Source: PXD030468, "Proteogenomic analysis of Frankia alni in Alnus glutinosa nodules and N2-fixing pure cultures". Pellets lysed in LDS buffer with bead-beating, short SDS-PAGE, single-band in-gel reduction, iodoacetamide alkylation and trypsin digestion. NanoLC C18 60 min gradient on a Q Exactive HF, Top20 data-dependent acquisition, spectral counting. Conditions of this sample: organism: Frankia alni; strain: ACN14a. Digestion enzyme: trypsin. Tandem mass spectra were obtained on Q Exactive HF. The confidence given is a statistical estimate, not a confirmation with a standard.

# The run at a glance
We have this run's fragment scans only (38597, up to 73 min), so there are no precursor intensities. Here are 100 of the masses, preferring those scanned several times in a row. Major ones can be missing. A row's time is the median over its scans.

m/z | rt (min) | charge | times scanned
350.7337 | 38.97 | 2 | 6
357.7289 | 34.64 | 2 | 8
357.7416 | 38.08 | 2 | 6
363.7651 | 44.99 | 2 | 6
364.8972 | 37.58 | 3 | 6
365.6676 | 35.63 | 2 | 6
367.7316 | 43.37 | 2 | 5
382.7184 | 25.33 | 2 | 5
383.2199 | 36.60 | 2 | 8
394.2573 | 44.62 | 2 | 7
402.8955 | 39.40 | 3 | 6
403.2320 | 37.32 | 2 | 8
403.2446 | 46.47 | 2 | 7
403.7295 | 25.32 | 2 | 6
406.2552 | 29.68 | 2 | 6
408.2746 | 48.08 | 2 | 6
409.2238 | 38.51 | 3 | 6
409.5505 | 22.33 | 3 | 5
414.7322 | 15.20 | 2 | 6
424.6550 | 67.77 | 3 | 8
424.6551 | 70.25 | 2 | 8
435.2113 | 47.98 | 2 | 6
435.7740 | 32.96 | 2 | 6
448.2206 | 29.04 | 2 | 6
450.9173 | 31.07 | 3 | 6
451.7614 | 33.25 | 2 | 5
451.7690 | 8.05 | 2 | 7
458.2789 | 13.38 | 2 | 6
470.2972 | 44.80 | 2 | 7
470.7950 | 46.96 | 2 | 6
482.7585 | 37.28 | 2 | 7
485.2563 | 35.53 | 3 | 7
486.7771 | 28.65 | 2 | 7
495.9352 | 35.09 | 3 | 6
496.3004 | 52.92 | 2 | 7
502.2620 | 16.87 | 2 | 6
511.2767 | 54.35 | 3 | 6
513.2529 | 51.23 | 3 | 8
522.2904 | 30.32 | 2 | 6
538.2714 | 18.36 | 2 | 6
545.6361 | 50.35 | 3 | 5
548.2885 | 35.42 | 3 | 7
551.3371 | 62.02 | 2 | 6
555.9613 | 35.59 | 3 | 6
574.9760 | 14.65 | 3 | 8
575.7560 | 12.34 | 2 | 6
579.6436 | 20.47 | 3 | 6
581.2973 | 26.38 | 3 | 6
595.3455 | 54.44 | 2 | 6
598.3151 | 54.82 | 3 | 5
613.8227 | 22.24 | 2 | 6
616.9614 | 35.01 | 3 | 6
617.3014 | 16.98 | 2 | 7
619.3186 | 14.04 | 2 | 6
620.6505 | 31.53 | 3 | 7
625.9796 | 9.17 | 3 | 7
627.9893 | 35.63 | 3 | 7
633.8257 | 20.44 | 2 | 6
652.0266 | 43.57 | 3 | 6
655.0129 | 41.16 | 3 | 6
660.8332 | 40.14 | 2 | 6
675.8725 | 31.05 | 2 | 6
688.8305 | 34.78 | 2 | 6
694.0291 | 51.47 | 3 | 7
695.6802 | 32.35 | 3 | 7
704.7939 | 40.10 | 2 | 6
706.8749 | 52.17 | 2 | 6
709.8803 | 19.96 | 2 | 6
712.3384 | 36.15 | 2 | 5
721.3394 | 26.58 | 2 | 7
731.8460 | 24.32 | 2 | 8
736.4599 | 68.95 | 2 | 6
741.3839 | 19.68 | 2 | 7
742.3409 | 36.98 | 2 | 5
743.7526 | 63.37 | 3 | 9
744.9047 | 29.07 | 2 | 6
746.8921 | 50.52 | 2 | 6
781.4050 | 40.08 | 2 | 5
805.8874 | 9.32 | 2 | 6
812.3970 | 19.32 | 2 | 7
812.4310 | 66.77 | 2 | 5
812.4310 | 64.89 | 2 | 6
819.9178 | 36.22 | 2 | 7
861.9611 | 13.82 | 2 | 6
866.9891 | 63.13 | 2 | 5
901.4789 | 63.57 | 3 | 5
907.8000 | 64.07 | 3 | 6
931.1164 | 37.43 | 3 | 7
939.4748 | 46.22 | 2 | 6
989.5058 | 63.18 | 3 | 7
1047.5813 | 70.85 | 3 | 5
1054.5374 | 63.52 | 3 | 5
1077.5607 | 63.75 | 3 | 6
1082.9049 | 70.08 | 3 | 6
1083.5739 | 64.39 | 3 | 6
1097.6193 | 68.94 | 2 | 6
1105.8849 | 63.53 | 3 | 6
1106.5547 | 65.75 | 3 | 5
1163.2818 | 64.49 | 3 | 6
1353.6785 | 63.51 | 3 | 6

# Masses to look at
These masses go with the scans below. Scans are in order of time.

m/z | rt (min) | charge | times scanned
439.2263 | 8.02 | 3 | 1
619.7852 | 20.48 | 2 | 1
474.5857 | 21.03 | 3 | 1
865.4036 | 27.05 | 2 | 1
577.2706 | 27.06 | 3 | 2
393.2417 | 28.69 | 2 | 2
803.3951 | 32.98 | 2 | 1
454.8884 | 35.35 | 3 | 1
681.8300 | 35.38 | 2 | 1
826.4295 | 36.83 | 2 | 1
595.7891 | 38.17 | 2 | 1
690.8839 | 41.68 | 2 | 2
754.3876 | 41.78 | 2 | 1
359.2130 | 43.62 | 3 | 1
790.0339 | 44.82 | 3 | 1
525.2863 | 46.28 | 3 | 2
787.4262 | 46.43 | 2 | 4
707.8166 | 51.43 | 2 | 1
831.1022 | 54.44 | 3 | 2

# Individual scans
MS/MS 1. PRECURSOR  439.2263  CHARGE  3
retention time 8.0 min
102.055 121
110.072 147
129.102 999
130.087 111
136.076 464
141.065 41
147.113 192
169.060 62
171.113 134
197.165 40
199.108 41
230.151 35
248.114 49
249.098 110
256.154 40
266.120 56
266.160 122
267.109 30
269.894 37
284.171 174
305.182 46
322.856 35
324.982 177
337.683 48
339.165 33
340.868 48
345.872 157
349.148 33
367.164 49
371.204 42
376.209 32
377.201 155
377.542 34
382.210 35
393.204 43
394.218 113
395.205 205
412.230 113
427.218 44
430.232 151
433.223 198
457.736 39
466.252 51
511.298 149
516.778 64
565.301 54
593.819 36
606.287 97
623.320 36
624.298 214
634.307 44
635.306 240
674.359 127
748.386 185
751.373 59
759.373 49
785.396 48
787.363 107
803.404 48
Fragment matches: 102.055 is a1; 110.072 is immonium H; 129.102 is y1-H2O; 130.087 is y1-NH3; 136.076 is immonium Y; 147.113 is y1; 169.060 is b2-H2O; 171.113 is int(PT-CO); 199.108 is int(PT); 230.151 is int(TK); 256.154 is y4++; 266.160 is y2-H2O; 284.171 is y2; 337.683 is y5++; 367.164 is b4-H2O; 393.204 is y6-H2O++; 394.218 is y3-H2O; 395.205 is y3-NH3; 412.230 is y3; 433.223 is parent-H2O+++; 457.736 is y7-NH3++; 466.252 is y7++; 511.298 is y4; 516.778 is y8++; 565.301 is y9++; 593.819 is y10++; 624.298 is b6-H2O; 674.359 is y5; 785.396 is y6-H2O; 787.363 is b7-H2O; 803.404 is y6
Candidate: EGPTKEYVQHK
Probability correct: 99%

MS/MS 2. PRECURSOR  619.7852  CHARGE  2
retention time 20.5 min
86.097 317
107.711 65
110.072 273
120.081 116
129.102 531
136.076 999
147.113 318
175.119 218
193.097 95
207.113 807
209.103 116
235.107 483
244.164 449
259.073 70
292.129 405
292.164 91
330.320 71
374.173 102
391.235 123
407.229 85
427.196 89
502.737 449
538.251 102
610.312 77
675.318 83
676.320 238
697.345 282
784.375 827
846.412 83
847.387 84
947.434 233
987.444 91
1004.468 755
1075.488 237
Fragment matches: 120.081 is immonium F; 129.102 is y1-H2O; 136.076 is immonium Y; 147.113 is y1; 207.113 is a2; 235.107 is b2; 292.129 is b3; 502.737 is y8++; 538.251 is y9++; 610.312 is y4; 697.345 is y5; 784.375 is y6; 947.434 is y7; 987.444 is y8-NH3; 1004.468 is y8; 1075.488 is y9
Candidate: YAGYSSC[Carbamidomethyl]FRK
Probability correct: 99%

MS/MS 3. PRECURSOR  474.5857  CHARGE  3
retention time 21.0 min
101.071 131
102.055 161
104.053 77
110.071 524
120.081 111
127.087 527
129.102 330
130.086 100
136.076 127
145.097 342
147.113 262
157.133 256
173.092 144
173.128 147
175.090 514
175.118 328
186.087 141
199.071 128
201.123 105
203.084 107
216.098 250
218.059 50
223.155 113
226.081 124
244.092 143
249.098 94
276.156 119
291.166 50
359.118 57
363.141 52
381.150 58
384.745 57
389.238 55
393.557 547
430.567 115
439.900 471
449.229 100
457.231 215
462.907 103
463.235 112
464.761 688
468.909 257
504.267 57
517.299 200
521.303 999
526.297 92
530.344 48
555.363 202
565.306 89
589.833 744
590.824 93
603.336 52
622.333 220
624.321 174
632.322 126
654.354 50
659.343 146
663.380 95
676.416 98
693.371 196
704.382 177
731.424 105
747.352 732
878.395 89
Fragment matches: 102.055 is immonium E; 110.071 is immonium H; 175.118 is y1; 216.098 is a2; 226.081 is b2-H2O; 244.092 is b2; 363.141 is b3-H2O; 381.150 is b3; 384.745 is y7++; 393.557 is y10+++; 464.761 is y8++; 468.909 is parent-NH3+++; 521.303 is y9++; 555.363 is y5; 589.833 is y10++; 624.321 is b11++; 654.354 is y11++
Candidate: NEHIC[Carbamidomethyl]GRPLGLR
Probability correct: 99%

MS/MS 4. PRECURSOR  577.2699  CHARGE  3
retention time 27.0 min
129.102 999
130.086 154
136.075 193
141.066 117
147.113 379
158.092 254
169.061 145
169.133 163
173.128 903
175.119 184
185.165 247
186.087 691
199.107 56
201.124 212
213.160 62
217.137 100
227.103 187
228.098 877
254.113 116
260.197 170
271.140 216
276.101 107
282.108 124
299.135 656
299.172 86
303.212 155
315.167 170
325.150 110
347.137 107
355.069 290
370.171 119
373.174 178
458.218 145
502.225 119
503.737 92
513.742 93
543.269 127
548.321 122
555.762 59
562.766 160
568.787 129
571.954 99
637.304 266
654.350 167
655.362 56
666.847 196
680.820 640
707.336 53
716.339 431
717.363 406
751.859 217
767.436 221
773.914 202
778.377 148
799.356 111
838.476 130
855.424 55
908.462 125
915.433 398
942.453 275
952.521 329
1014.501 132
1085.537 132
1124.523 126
Fragment matches: 129.102 is y1-H2O; 130.086 is y1-NH3; 147.113 is y1; 228.098 is b2; 260.197 is y2; 271.140 is a3; 276.101 is int(SGM); 282.108 is b3-NH3; 299.135 is b3; 347.137 is int(ASGM); 370.171 is b4; 458.218 is y7++; 543.269 is y9++; 548.321 is y4; 637.304 is y11++; 680.820 is y12++; 707.336 is y13-H2O++; 716.339 is y13++; 751.859 is y14++; 778.377 is y6; 915.433 is y7; 1014.501 is y8; 1085.537 is y9
Candidate: [Acetyl]-ANAASGMAVHDDC[Carbamidomethyl]KLK
Probability correct: 99%

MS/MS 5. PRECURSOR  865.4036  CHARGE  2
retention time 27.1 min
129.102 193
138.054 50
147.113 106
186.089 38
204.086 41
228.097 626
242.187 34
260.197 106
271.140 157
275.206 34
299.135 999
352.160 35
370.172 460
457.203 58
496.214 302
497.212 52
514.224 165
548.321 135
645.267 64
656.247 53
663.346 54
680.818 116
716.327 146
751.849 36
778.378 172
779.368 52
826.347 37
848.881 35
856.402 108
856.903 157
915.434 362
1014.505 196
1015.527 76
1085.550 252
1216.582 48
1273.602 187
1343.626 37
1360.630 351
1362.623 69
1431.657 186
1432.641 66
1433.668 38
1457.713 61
The same neutral mass as scan 4, in a different charge state and at about the same time. Shared peaks include scan 4's y4, y6, y7, y8, y9, y12++, y13++ and y14++.
Fragment matches: 129.102 is y1-H2O; 147.113 is y1; 186.089 is int(NA); 228.097 is b2; 242.187 is y2-H2O; 260.197 is y2; 271.140 is a3; 299.135 is b3; 352.160 is b4-H2O; 370.172 is b4; 457.203 is b5; 496.214 is b6-H2O; 514.224 is b6; 548.321 is y4; 645.267 is b7; 663.346 is y5; 680.818 is y12++; 716.327 is y13++; 751.849 is y14++; 778.378 is y6; 856.402 is parent-H2O++; 856.903 is parent-H2O++ isotope; 915.434 is y7; 1014.505 is y8; 1085.550 is y9; 1216.582 is y10; 1273.602 is y11; 1343.626 is y12-NH3; 1360.630 is y12; 1431.657 is y13
Candidate: [Acetyl]-ANAASGMAVHDDC[Carbamidomethyl]KLK
Probability correct: 99%

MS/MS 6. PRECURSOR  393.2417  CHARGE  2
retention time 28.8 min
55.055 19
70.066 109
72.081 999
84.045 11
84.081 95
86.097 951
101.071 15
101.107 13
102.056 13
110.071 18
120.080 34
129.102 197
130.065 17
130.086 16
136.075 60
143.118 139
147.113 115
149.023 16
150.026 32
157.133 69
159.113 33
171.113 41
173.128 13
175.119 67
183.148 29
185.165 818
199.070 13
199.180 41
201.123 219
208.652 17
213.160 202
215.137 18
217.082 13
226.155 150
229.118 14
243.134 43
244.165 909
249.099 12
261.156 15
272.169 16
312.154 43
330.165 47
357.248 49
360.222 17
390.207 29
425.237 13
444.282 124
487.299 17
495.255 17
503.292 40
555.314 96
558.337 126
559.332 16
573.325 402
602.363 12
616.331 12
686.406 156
Fragment matches: no ion series assigned
Candidate: unidentified

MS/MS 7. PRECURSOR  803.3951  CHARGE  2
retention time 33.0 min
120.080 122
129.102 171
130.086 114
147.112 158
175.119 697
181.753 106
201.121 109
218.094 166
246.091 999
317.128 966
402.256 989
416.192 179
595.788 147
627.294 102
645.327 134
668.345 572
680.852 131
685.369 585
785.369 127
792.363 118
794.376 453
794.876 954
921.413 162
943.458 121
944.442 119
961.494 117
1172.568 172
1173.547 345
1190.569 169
Fragment matches: 120.080 is immonium F; 175.119 is y1; 201.121 is int(VT); 218.094 is a2; 246.091 is b2; 317.128 is b3; 402.256 is y3; 416.192 is b4; 595.788 is y10++; 627.294 is b6-H2O; 645.327 is y11++; 668.345 is y6-NH3; 680.852 is y12++; 685.369 is y6; 792.363 is b7; 794.376 is parent-H2O++; 794.876 is parent-NH3++; 921.413 is b8; 943.458 is y8-H2O; 944.442 is y8-NH3; 961.494 is y8; 1172.568 is y10-H2O; 1173.547 is y10-NH3; 1190.569 is y10
Candidate: NMAVTQFEPADARR
Probability correct: 99%

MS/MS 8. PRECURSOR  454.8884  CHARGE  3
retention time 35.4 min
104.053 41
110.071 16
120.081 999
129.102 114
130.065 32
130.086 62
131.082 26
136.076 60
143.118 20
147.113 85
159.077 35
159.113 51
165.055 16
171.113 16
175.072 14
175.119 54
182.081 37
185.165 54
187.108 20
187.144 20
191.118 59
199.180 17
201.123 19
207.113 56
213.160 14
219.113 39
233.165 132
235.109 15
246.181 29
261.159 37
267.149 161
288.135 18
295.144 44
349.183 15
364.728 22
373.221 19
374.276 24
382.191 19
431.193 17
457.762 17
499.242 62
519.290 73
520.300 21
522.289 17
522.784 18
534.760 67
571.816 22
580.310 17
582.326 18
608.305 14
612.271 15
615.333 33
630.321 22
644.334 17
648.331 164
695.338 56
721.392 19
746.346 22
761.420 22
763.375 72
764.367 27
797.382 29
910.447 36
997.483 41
Fragment matches: 120.081 is immonium F; 129.102 is y1-H2O; 130.086 is y1-NH3; 131.082 is int(AS-CO); 147.113 is y1; 159.077 is int(AS); 191.118 is int(FA-CO); 207.113 is int(SF-CO); 219.113 is int(FA); 235.109 is int(SF); 246.181 is y2; 267.149 is a2; 295.144 is b2; 374.276 is y3; 382.191 is y6++; 499.242 is y8++; 534.760 is y9++; 746.346 is y6-NH3; 763.375 is y6; 910.447 is y7; 997.483 is y8
Candidate: FFASFNC[Carbamidomethyl]DKVK
Probability correct: 99%

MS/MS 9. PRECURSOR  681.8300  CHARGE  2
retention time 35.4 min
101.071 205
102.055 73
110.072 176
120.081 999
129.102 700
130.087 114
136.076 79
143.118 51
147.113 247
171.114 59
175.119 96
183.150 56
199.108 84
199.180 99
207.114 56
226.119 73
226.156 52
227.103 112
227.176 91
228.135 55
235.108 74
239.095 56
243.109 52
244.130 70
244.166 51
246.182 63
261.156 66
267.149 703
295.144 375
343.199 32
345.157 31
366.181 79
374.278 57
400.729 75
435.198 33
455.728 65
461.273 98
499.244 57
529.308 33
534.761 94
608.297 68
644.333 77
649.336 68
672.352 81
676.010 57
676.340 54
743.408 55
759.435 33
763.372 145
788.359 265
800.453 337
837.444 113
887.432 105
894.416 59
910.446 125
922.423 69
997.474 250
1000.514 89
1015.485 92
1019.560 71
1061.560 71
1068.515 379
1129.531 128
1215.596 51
Same neutral mass as scan 8, in a different charge state and at about the same time. Recurring here: that scan's y1, y2, y3, y6, y7, y8, y8++ and y9++.
Fragment matches: 120.081 is immonium F; 129.102 is y1-H2O; 130.087 is y1-NH3; 147.113 is y1; 207.114 is int(SF-CO); 235.108 is int(SF); 244.130 is int(DK); 246.182 is y2; 267.149 is a2; 295.144 is b2; 343.199 is int(DKV); 366.181 is b3; 374.278 is y3; 435.198 is b4-H2O; 455.728 is y7++; 499.244 is y8++; 534.761 is y9++; 608.297 is y10++; 649.336 is y5; 763.372 is y6; 910.446 is y7; 997.474 is y8; 1068.515 is y9; 1215.596 is y10
Candidate: FFASFNC[Carbamidomethyl]DKVK
Probability correct: 99%

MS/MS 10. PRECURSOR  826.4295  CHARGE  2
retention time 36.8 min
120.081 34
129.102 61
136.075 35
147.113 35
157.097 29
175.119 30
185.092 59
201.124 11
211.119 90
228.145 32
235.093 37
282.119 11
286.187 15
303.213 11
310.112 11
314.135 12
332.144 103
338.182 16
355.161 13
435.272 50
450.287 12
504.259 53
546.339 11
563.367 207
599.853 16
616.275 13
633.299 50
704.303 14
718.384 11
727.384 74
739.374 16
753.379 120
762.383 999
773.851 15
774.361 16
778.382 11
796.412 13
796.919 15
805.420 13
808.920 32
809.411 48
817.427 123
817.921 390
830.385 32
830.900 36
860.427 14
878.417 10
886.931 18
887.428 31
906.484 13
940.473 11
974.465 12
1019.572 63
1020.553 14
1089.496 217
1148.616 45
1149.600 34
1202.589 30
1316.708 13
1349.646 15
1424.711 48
Fragment matches: 120.081 is immonium F; 129.102 is y1-H2O; 147.113 is y1; 211.119 is b2-NH3; 228.145 is b2; 286.187 is y2-NH3; 303.213 is y2; 450.287 is y3; 504.259 is b4; 546.339 is y4-NH3; 563.367 is y4; 616.275 is b5-NH3; 633.299 is b5; 753.379 is b12++; 817.427 is parent-H2O++; 817.921 is parent-NH3++; 860.427 is b7; 906.484 is y7; 974.465 is b8; 1019.572 is y8; 1089.496 is b9; 1148.616 is y9; 1202.589 is b10; 1349.646 is b11; 1424.711 is y11
Candidate: ARFEELNNDLFRK
Probability correct: 99%

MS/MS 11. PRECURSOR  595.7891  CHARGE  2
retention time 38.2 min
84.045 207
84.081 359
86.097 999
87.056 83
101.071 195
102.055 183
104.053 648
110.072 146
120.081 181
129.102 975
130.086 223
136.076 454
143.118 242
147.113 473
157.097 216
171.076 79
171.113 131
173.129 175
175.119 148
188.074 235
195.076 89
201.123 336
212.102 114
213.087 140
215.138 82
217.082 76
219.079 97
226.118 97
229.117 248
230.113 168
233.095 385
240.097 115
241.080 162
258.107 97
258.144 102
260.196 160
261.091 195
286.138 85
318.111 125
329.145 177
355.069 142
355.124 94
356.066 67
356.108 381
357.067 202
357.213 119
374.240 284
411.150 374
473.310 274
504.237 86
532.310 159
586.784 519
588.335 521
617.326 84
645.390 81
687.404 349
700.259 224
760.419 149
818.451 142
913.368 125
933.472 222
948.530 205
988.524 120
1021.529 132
Fragment matches: 84.045 is immonium E-H2O; 84.081 is immonium K-NH3; 86.097 is immonium L/I; 87.056 is immonium N; 101.071 is a1; 102.055 is immonium E; 104.053 is immonium M; 129.102 is y1-H2O; 130.086 is y1-NH3; 147.113 is y1; 230.113 is a2; 240.097 is b2-H2O; 241.080 is b2-NH3; 258.107 is b2; 260.196 is y2; 329.145 is int(DVN); 355.124 is b3-H2O; 356.108 is b3-NH3; 357.213 is y3-NH3; 374.240 is y3; 473.310 is y4; 586.784 is parent-H2O++; 588.335 is y5; 687.404 is y6; 700.259 is b6-H2O; 818.451 is y7; 913.368 is b8-H2O; 933.472 is y8
Candidate: QEDMVDVNLK
Probability correct: 99%
Another precursor seems to contribute: MEGVESYDIDIKEQK, 3+, precursor 595.29. Ions: 261.091 is b2; 318.111 is b3; 532.310 is y4; 645.390 is y5; 760.419 is y6

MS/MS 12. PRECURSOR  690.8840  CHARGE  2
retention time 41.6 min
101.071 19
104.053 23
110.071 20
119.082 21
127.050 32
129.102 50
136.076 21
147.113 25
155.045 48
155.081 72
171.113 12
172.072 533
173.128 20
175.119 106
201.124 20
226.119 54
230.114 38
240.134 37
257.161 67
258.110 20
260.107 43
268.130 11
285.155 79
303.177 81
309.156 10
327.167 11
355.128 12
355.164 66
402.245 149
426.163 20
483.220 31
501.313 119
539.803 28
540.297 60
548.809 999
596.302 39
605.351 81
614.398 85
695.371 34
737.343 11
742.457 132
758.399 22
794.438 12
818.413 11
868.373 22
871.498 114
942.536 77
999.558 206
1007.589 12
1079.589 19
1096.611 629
Fragment matches: no ion series assigned
Candidate: no peptide assigned

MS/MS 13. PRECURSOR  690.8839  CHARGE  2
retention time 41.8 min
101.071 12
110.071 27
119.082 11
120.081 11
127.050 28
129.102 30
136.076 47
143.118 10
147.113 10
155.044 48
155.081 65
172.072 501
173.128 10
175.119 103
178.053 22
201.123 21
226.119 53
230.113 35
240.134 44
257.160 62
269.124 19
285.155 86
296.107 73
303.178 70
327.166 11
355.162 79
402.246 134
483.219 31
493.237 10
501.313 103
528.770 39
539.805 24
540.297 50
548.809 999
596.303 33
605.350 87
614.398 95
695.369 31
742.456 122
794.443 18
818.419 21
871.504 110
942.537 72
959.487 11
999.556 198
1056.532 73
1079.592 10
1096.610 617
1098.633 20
Fragment matches: no ion series assigned
Candidate: unassigned

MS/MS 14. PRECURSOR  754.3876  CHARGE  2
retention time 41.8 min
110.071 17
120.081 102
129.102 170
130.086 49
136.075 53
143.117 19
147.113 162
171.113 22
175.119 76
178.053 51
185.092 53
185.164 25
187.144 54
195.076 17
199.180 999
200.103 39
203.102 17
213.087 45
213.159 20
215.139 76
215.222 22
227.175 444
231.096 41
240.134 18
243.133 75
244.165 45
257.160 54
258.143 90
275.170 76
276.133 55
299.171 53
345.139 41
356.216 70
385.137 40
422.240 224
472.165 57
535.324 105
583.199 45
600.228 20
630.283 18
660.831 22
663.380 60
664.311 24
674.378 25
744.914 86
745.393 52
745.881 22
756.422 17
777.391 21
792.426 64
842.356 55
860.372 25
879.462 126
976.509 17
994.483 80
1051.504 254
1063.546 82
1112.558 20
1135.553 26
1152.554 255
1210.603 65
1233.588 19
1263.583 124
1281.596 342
Fragment matches: 120.081 is immonium F; 129.102 is y1-H2O; 130.086 is y1-NH3; 147.113 is y1; 199.180 is a2; 203.102 is int(ET-CO); 213.087 is int(ET-H2O); 215.139 is int(IE-CO); 227.175 is b2; 231.096 is int(ET); 243.133 is int(IE); 257.160 is y2-H2O; 258.143 is y2-NH3; 275.170 is y2; 276.133 is int(FQ); 345.139 is int(SEQ); 356.216 is b3; 422.240 is y3; 535.324 is y4; 663.380 is y5; 745.881 is parent-NH3++; 792.426 is y6; 879.462 is y7; 994.483 is y8; 1051.504 is y9; 1152.554 is y10; 1233.588 is b11; 1263.583 is y11-H2O; 1281.596 is y11
Candidate: LIETGDSEQIFQK
Probability correct: 99%

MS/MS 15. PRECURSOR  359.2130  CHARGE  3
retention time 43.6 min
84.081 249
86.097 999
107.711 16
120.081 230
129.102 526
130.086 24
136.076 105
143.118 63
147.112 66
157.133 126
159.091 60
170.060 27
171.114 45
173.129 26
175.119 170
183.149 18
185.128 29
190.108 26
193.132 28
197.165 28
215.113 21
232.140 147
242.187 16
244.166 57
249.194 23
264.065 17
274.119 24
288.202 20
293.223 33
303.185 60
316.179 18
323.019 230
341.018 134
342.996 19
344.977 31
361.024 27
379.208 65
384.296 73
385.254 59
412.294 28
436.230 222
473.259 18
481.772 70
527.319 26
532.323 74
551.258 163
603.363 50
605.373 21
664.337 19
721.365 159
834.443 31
Fragment matches: 84.081 is immonium K-NH3; 86.097 is immonium L/I; 120.081 is immonium F; 143.118 is int(IG-CO); 171.114 is int(IG); 175.119 is y1; 190.108 is y3++; 215.113 is y2-NH3; 232.140 is y2; 242.187 is b2; 379.208 is y3; 384.296 is a4; 412.294 is b4; 436.230 is y4; 473.259 is y9-NH3++; 481.772 is y9++; 551.258 is y5; 664.337 is y6; 721.365 is y7; 834.443 is y8
Candidate: IKIGIN[Deamidated]GFGR
Probability correct: 99%

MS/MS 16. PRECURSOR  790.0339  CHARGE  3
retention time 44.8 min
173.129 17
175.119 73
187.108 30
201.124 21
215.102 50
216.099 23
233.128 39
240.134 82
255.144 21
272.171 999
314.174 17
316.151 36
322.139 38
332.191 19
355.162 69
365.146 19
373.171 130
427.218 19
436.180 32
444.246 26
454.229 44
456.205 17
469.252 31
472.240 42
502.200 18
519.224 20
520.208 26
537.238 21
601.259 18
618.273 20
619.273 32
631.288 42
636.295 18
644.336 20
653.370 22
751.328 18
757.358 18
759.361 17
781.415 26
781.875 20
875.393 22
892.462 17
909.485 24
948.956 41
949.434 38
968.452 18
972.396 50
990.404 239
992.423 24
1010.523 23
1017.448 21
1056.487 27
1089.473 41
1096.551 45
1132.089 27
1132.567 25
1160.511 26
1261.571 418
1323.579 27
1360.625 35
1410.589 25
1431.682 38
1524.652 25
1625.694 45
Fragment matches: no ion series assigned
Candidate: no peptide assigned

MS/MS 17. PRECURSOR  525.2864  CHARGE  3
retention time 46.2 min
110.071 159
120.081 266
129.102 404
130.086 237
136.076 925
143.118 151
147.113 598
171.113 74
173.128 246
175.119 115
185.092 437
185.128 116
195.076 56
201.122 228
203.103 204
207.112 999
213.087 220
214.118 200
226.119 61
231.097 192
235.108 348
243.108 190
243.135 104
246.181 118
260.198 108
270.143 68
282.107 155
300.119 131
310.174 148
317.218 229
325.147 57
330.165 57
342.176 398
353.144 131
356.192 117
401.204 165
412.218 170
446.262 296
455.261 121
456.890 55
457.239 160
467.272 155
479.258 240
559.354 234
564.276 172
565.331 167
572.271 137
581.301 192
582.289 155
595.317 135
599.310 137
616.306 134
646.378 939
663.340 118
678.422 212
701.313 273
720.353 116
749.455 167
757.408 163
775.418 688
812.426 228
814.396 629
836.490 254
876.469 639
Fragment matches: 129.102 is y1-H2O; 130.086 is y1-NH3; 147.113 is y1; 214.118 is b2; 246.181 is y2; 317.218 is y3; 325.147 is b3-NH3; 330.165 is int(VTE); 342.176 is b3; 356.192 is int(NQI); 401.204 is int(SIEA); 446.262 is y4; 455.261 is b4; 581.301 is b6-H2O; 582.289 is b6-NH3; 599.310 is b6; 646.378 is y6; 757.408 is y7-H2O; 775.418 is y7; 876.469 is y8
Candidate: VNQIGSVTESIEAVK
Probability correct: 99%

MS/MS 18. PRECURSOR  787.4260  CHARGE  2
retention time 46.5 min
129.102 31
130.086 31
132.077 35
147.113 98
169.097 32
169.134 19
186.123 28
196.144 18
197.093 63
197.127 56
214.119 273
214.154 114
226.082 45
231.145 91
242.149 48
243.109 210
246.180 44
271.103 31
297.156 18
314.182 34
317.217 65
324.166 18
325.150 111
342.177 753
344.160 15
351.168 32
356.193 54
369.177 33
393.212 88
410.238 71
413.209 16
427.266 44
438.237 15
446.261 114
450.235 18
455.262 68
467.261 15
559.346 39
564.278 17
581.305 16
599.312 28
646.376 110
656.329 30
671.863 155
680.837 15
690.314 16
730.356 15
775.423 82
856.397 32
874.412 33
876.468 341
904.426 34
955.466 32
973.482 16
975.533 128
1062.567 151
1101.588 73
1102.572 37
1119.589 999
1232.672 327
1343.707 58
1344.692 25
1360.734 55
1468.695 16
The same neutral mass as scan 17, at another charge and at about the same time. The peaks in common include scan 17's b6, y1, y2, y3, y4, y6, y7 and y8.
Fragment matches: 129.102 is y1-H2O; 130.086 is y1-NH3; 147.113 is y1; 186.123 is a2; 197.093 is b2-NH3; 214.119 is b2; 214.154 is int(QI-CO); 242.149 is int(QI); 243.109 is int(NQ); 246.180 is y2; 314.182 is a3; 317.217 is y3; 324.166 is b3-H2O; 325.150 is b3-NH3; 342.177 is b3; 356.193 is int(NQI); 427.266 is a4; 438.237 is b4-NH3; 446.261 is y4; 455.262 is b4; 559.346 is y5; 581.305 is b6-H2O; 599.312 is b6; 646.376 is y6; 671.863 is y13-H2O++; 775.423 is y7; 876.468 is y8; 975.533 is y9; 1062.567 is y10; 1101.588 is y11-H2O; 1102.572 is y11-NH3; 1119.589 is y11; 1232.672 is y12; 1343.707 is y13-NH3; 1360.734 is y13
Candidate: VNQIGSVTESIEAVK
Probability correct: 99%

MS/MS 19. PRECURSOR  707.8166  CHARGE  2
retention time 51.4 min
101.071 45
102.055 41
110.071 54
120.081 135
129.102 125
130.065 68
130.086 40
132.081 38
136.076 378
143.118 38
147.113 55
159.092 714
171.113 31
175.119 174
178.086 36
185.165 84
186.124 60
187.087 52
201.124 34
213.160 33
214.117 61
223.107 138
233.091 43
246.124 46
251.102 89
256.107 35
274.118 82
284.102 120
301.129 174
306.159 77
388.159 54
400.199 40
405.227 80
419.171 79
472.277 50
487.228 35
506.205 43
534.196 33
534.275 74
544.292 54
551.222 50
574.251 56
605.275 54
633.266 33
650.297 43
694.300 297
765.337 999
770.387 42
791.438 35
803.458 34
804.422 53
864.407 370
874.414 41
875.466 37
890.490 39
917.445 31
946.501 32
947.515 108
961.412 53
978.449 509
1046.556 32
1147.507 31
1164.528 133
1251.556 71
Fragment matches: 102.055 is immonium E; 136.076 is immonium Y; 143.118 is int(VA-CO); 159.092 is immonium W; 171.113 is int(VA); 175.119 is y1; 186.124 is int(NV-CO); 214.117 is int(NV); 223.107 is a2; 233.091 is b2-H2O; 246.124 is int(SW-CO); 251.102 is b2; 256.107 is int(SW-H2O); 274.118 is int(SW); 301.129 is int(WN); 306.159 is y2; 388.159 is int(SWN); 400.199 is int(WNV); 405.227 is y3; 419.171 is b3-H2O; 487.228 is int(SWNV); 534.196 is b4-NH3; 534.275 is y4; 551.222 is b4; 574.251 is y9-NH3++; 633.266 is b5-NH3; 650.297 is b5; 694.300 is y5; 765.337 is y6; 864.407 is y7; 978.449 is y8; 1147.507 is y9-NH3; 1164.528 is y9; 1251.556 is y10
Candidate: YSWNVAC[Carbamidomethyl]EVMR
Probability correct: 99%
Another precursor seems to contribute: LVQIEHALTAVGSGQTSLGIK, 3+, precursor 708.07. Ions: 147.113 is y1; 213.160 is b2; 791.438 is b7; 803.458 is y8; 890.490 is y9; 947.515 is y10

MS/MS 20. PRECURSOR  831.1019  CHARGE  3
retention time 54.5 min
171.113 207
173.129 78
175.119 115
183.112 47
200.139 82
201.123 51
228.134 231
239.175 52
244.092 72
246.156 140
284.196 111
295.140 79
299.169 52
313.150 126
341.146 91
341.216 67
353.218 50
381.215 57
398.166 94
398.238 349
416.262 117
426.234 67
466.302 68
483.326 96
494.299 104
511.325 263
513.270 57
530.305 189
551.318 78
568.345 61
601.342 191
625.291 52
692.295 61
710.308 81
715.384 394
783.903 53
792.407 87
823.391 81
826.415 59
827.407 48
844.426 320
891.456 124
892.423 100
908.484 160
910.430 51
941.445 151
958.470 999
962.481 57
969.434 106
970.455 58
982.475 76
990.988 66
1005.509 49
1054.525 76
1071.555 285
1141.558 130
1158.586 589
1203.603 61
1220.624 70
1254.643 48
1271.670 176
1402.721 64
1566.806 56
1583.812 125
Fragment matches: 171.113 is b2; 175.119 is y1; 246.156 is y2; 284.196 is b3; 341.216 is b4; 892.423 is b8; 1005.509 is b9
Candidate: IGIGIC[Carbamidomethyl]YDIRFQELAM[Oxidation]IYAAR with an M+2 precursor
Probability correct: 30%
Next best: IGIGIC[Carbamidomethyl]YDIRFQELAM[Oxidation]LYAAR with an M+2 precursor (30%); anything else (40%)
These differ only by I and L, which have the same mass.

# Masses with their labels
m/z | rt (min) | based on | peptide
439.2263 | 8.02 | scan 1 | EGPTKEYVQHK
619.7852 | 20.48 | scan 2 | YAGYSSC[Carbamidomethyl]FRK
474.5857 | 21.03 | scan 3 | NEHIC[Carbamidomethyl]GRPLGLR
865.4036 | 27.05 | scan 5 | [Acetyl]-ANAASGMAVHDDC[Carbamidomethyl]KLK
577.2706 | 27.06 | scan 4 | [Acetyl]-ANAASGMAVHDDC[Carbamidomethyl]KLK
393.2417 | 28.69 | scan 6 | unknown
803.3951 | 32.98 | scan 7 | NMAVTQFEPADARR
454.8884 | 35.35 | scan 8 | FFASFNC[Carbamidomethyl]DKVK
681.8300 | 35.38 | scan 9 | FFASFNC[Carbamidomethyl]DKVK
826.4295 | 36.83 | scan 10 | ARFEELNNDLFRK
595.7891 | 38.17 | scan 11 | QEDMVDVNLK
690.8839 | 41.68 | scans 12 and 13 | unknown
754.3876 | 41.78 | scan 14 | LIETGDSEQIFQK
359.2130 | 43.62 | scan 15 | IKIGIN[Deamidated]GFGR
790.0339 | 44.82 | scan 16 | unknown
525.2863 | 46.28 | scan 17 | VNQIGSVTESIEAVK
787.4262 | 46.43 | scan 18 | VNQIGSVTESIEAVK
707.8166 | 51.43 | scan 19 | YSWNVAC[Carbamidomethyl]EVMR
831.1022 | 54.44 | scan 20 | IGIGIC[Carbamidomethyl]YDIRFQELAM[Oxidation]IYAAR with an M+2 precursor (only a guess)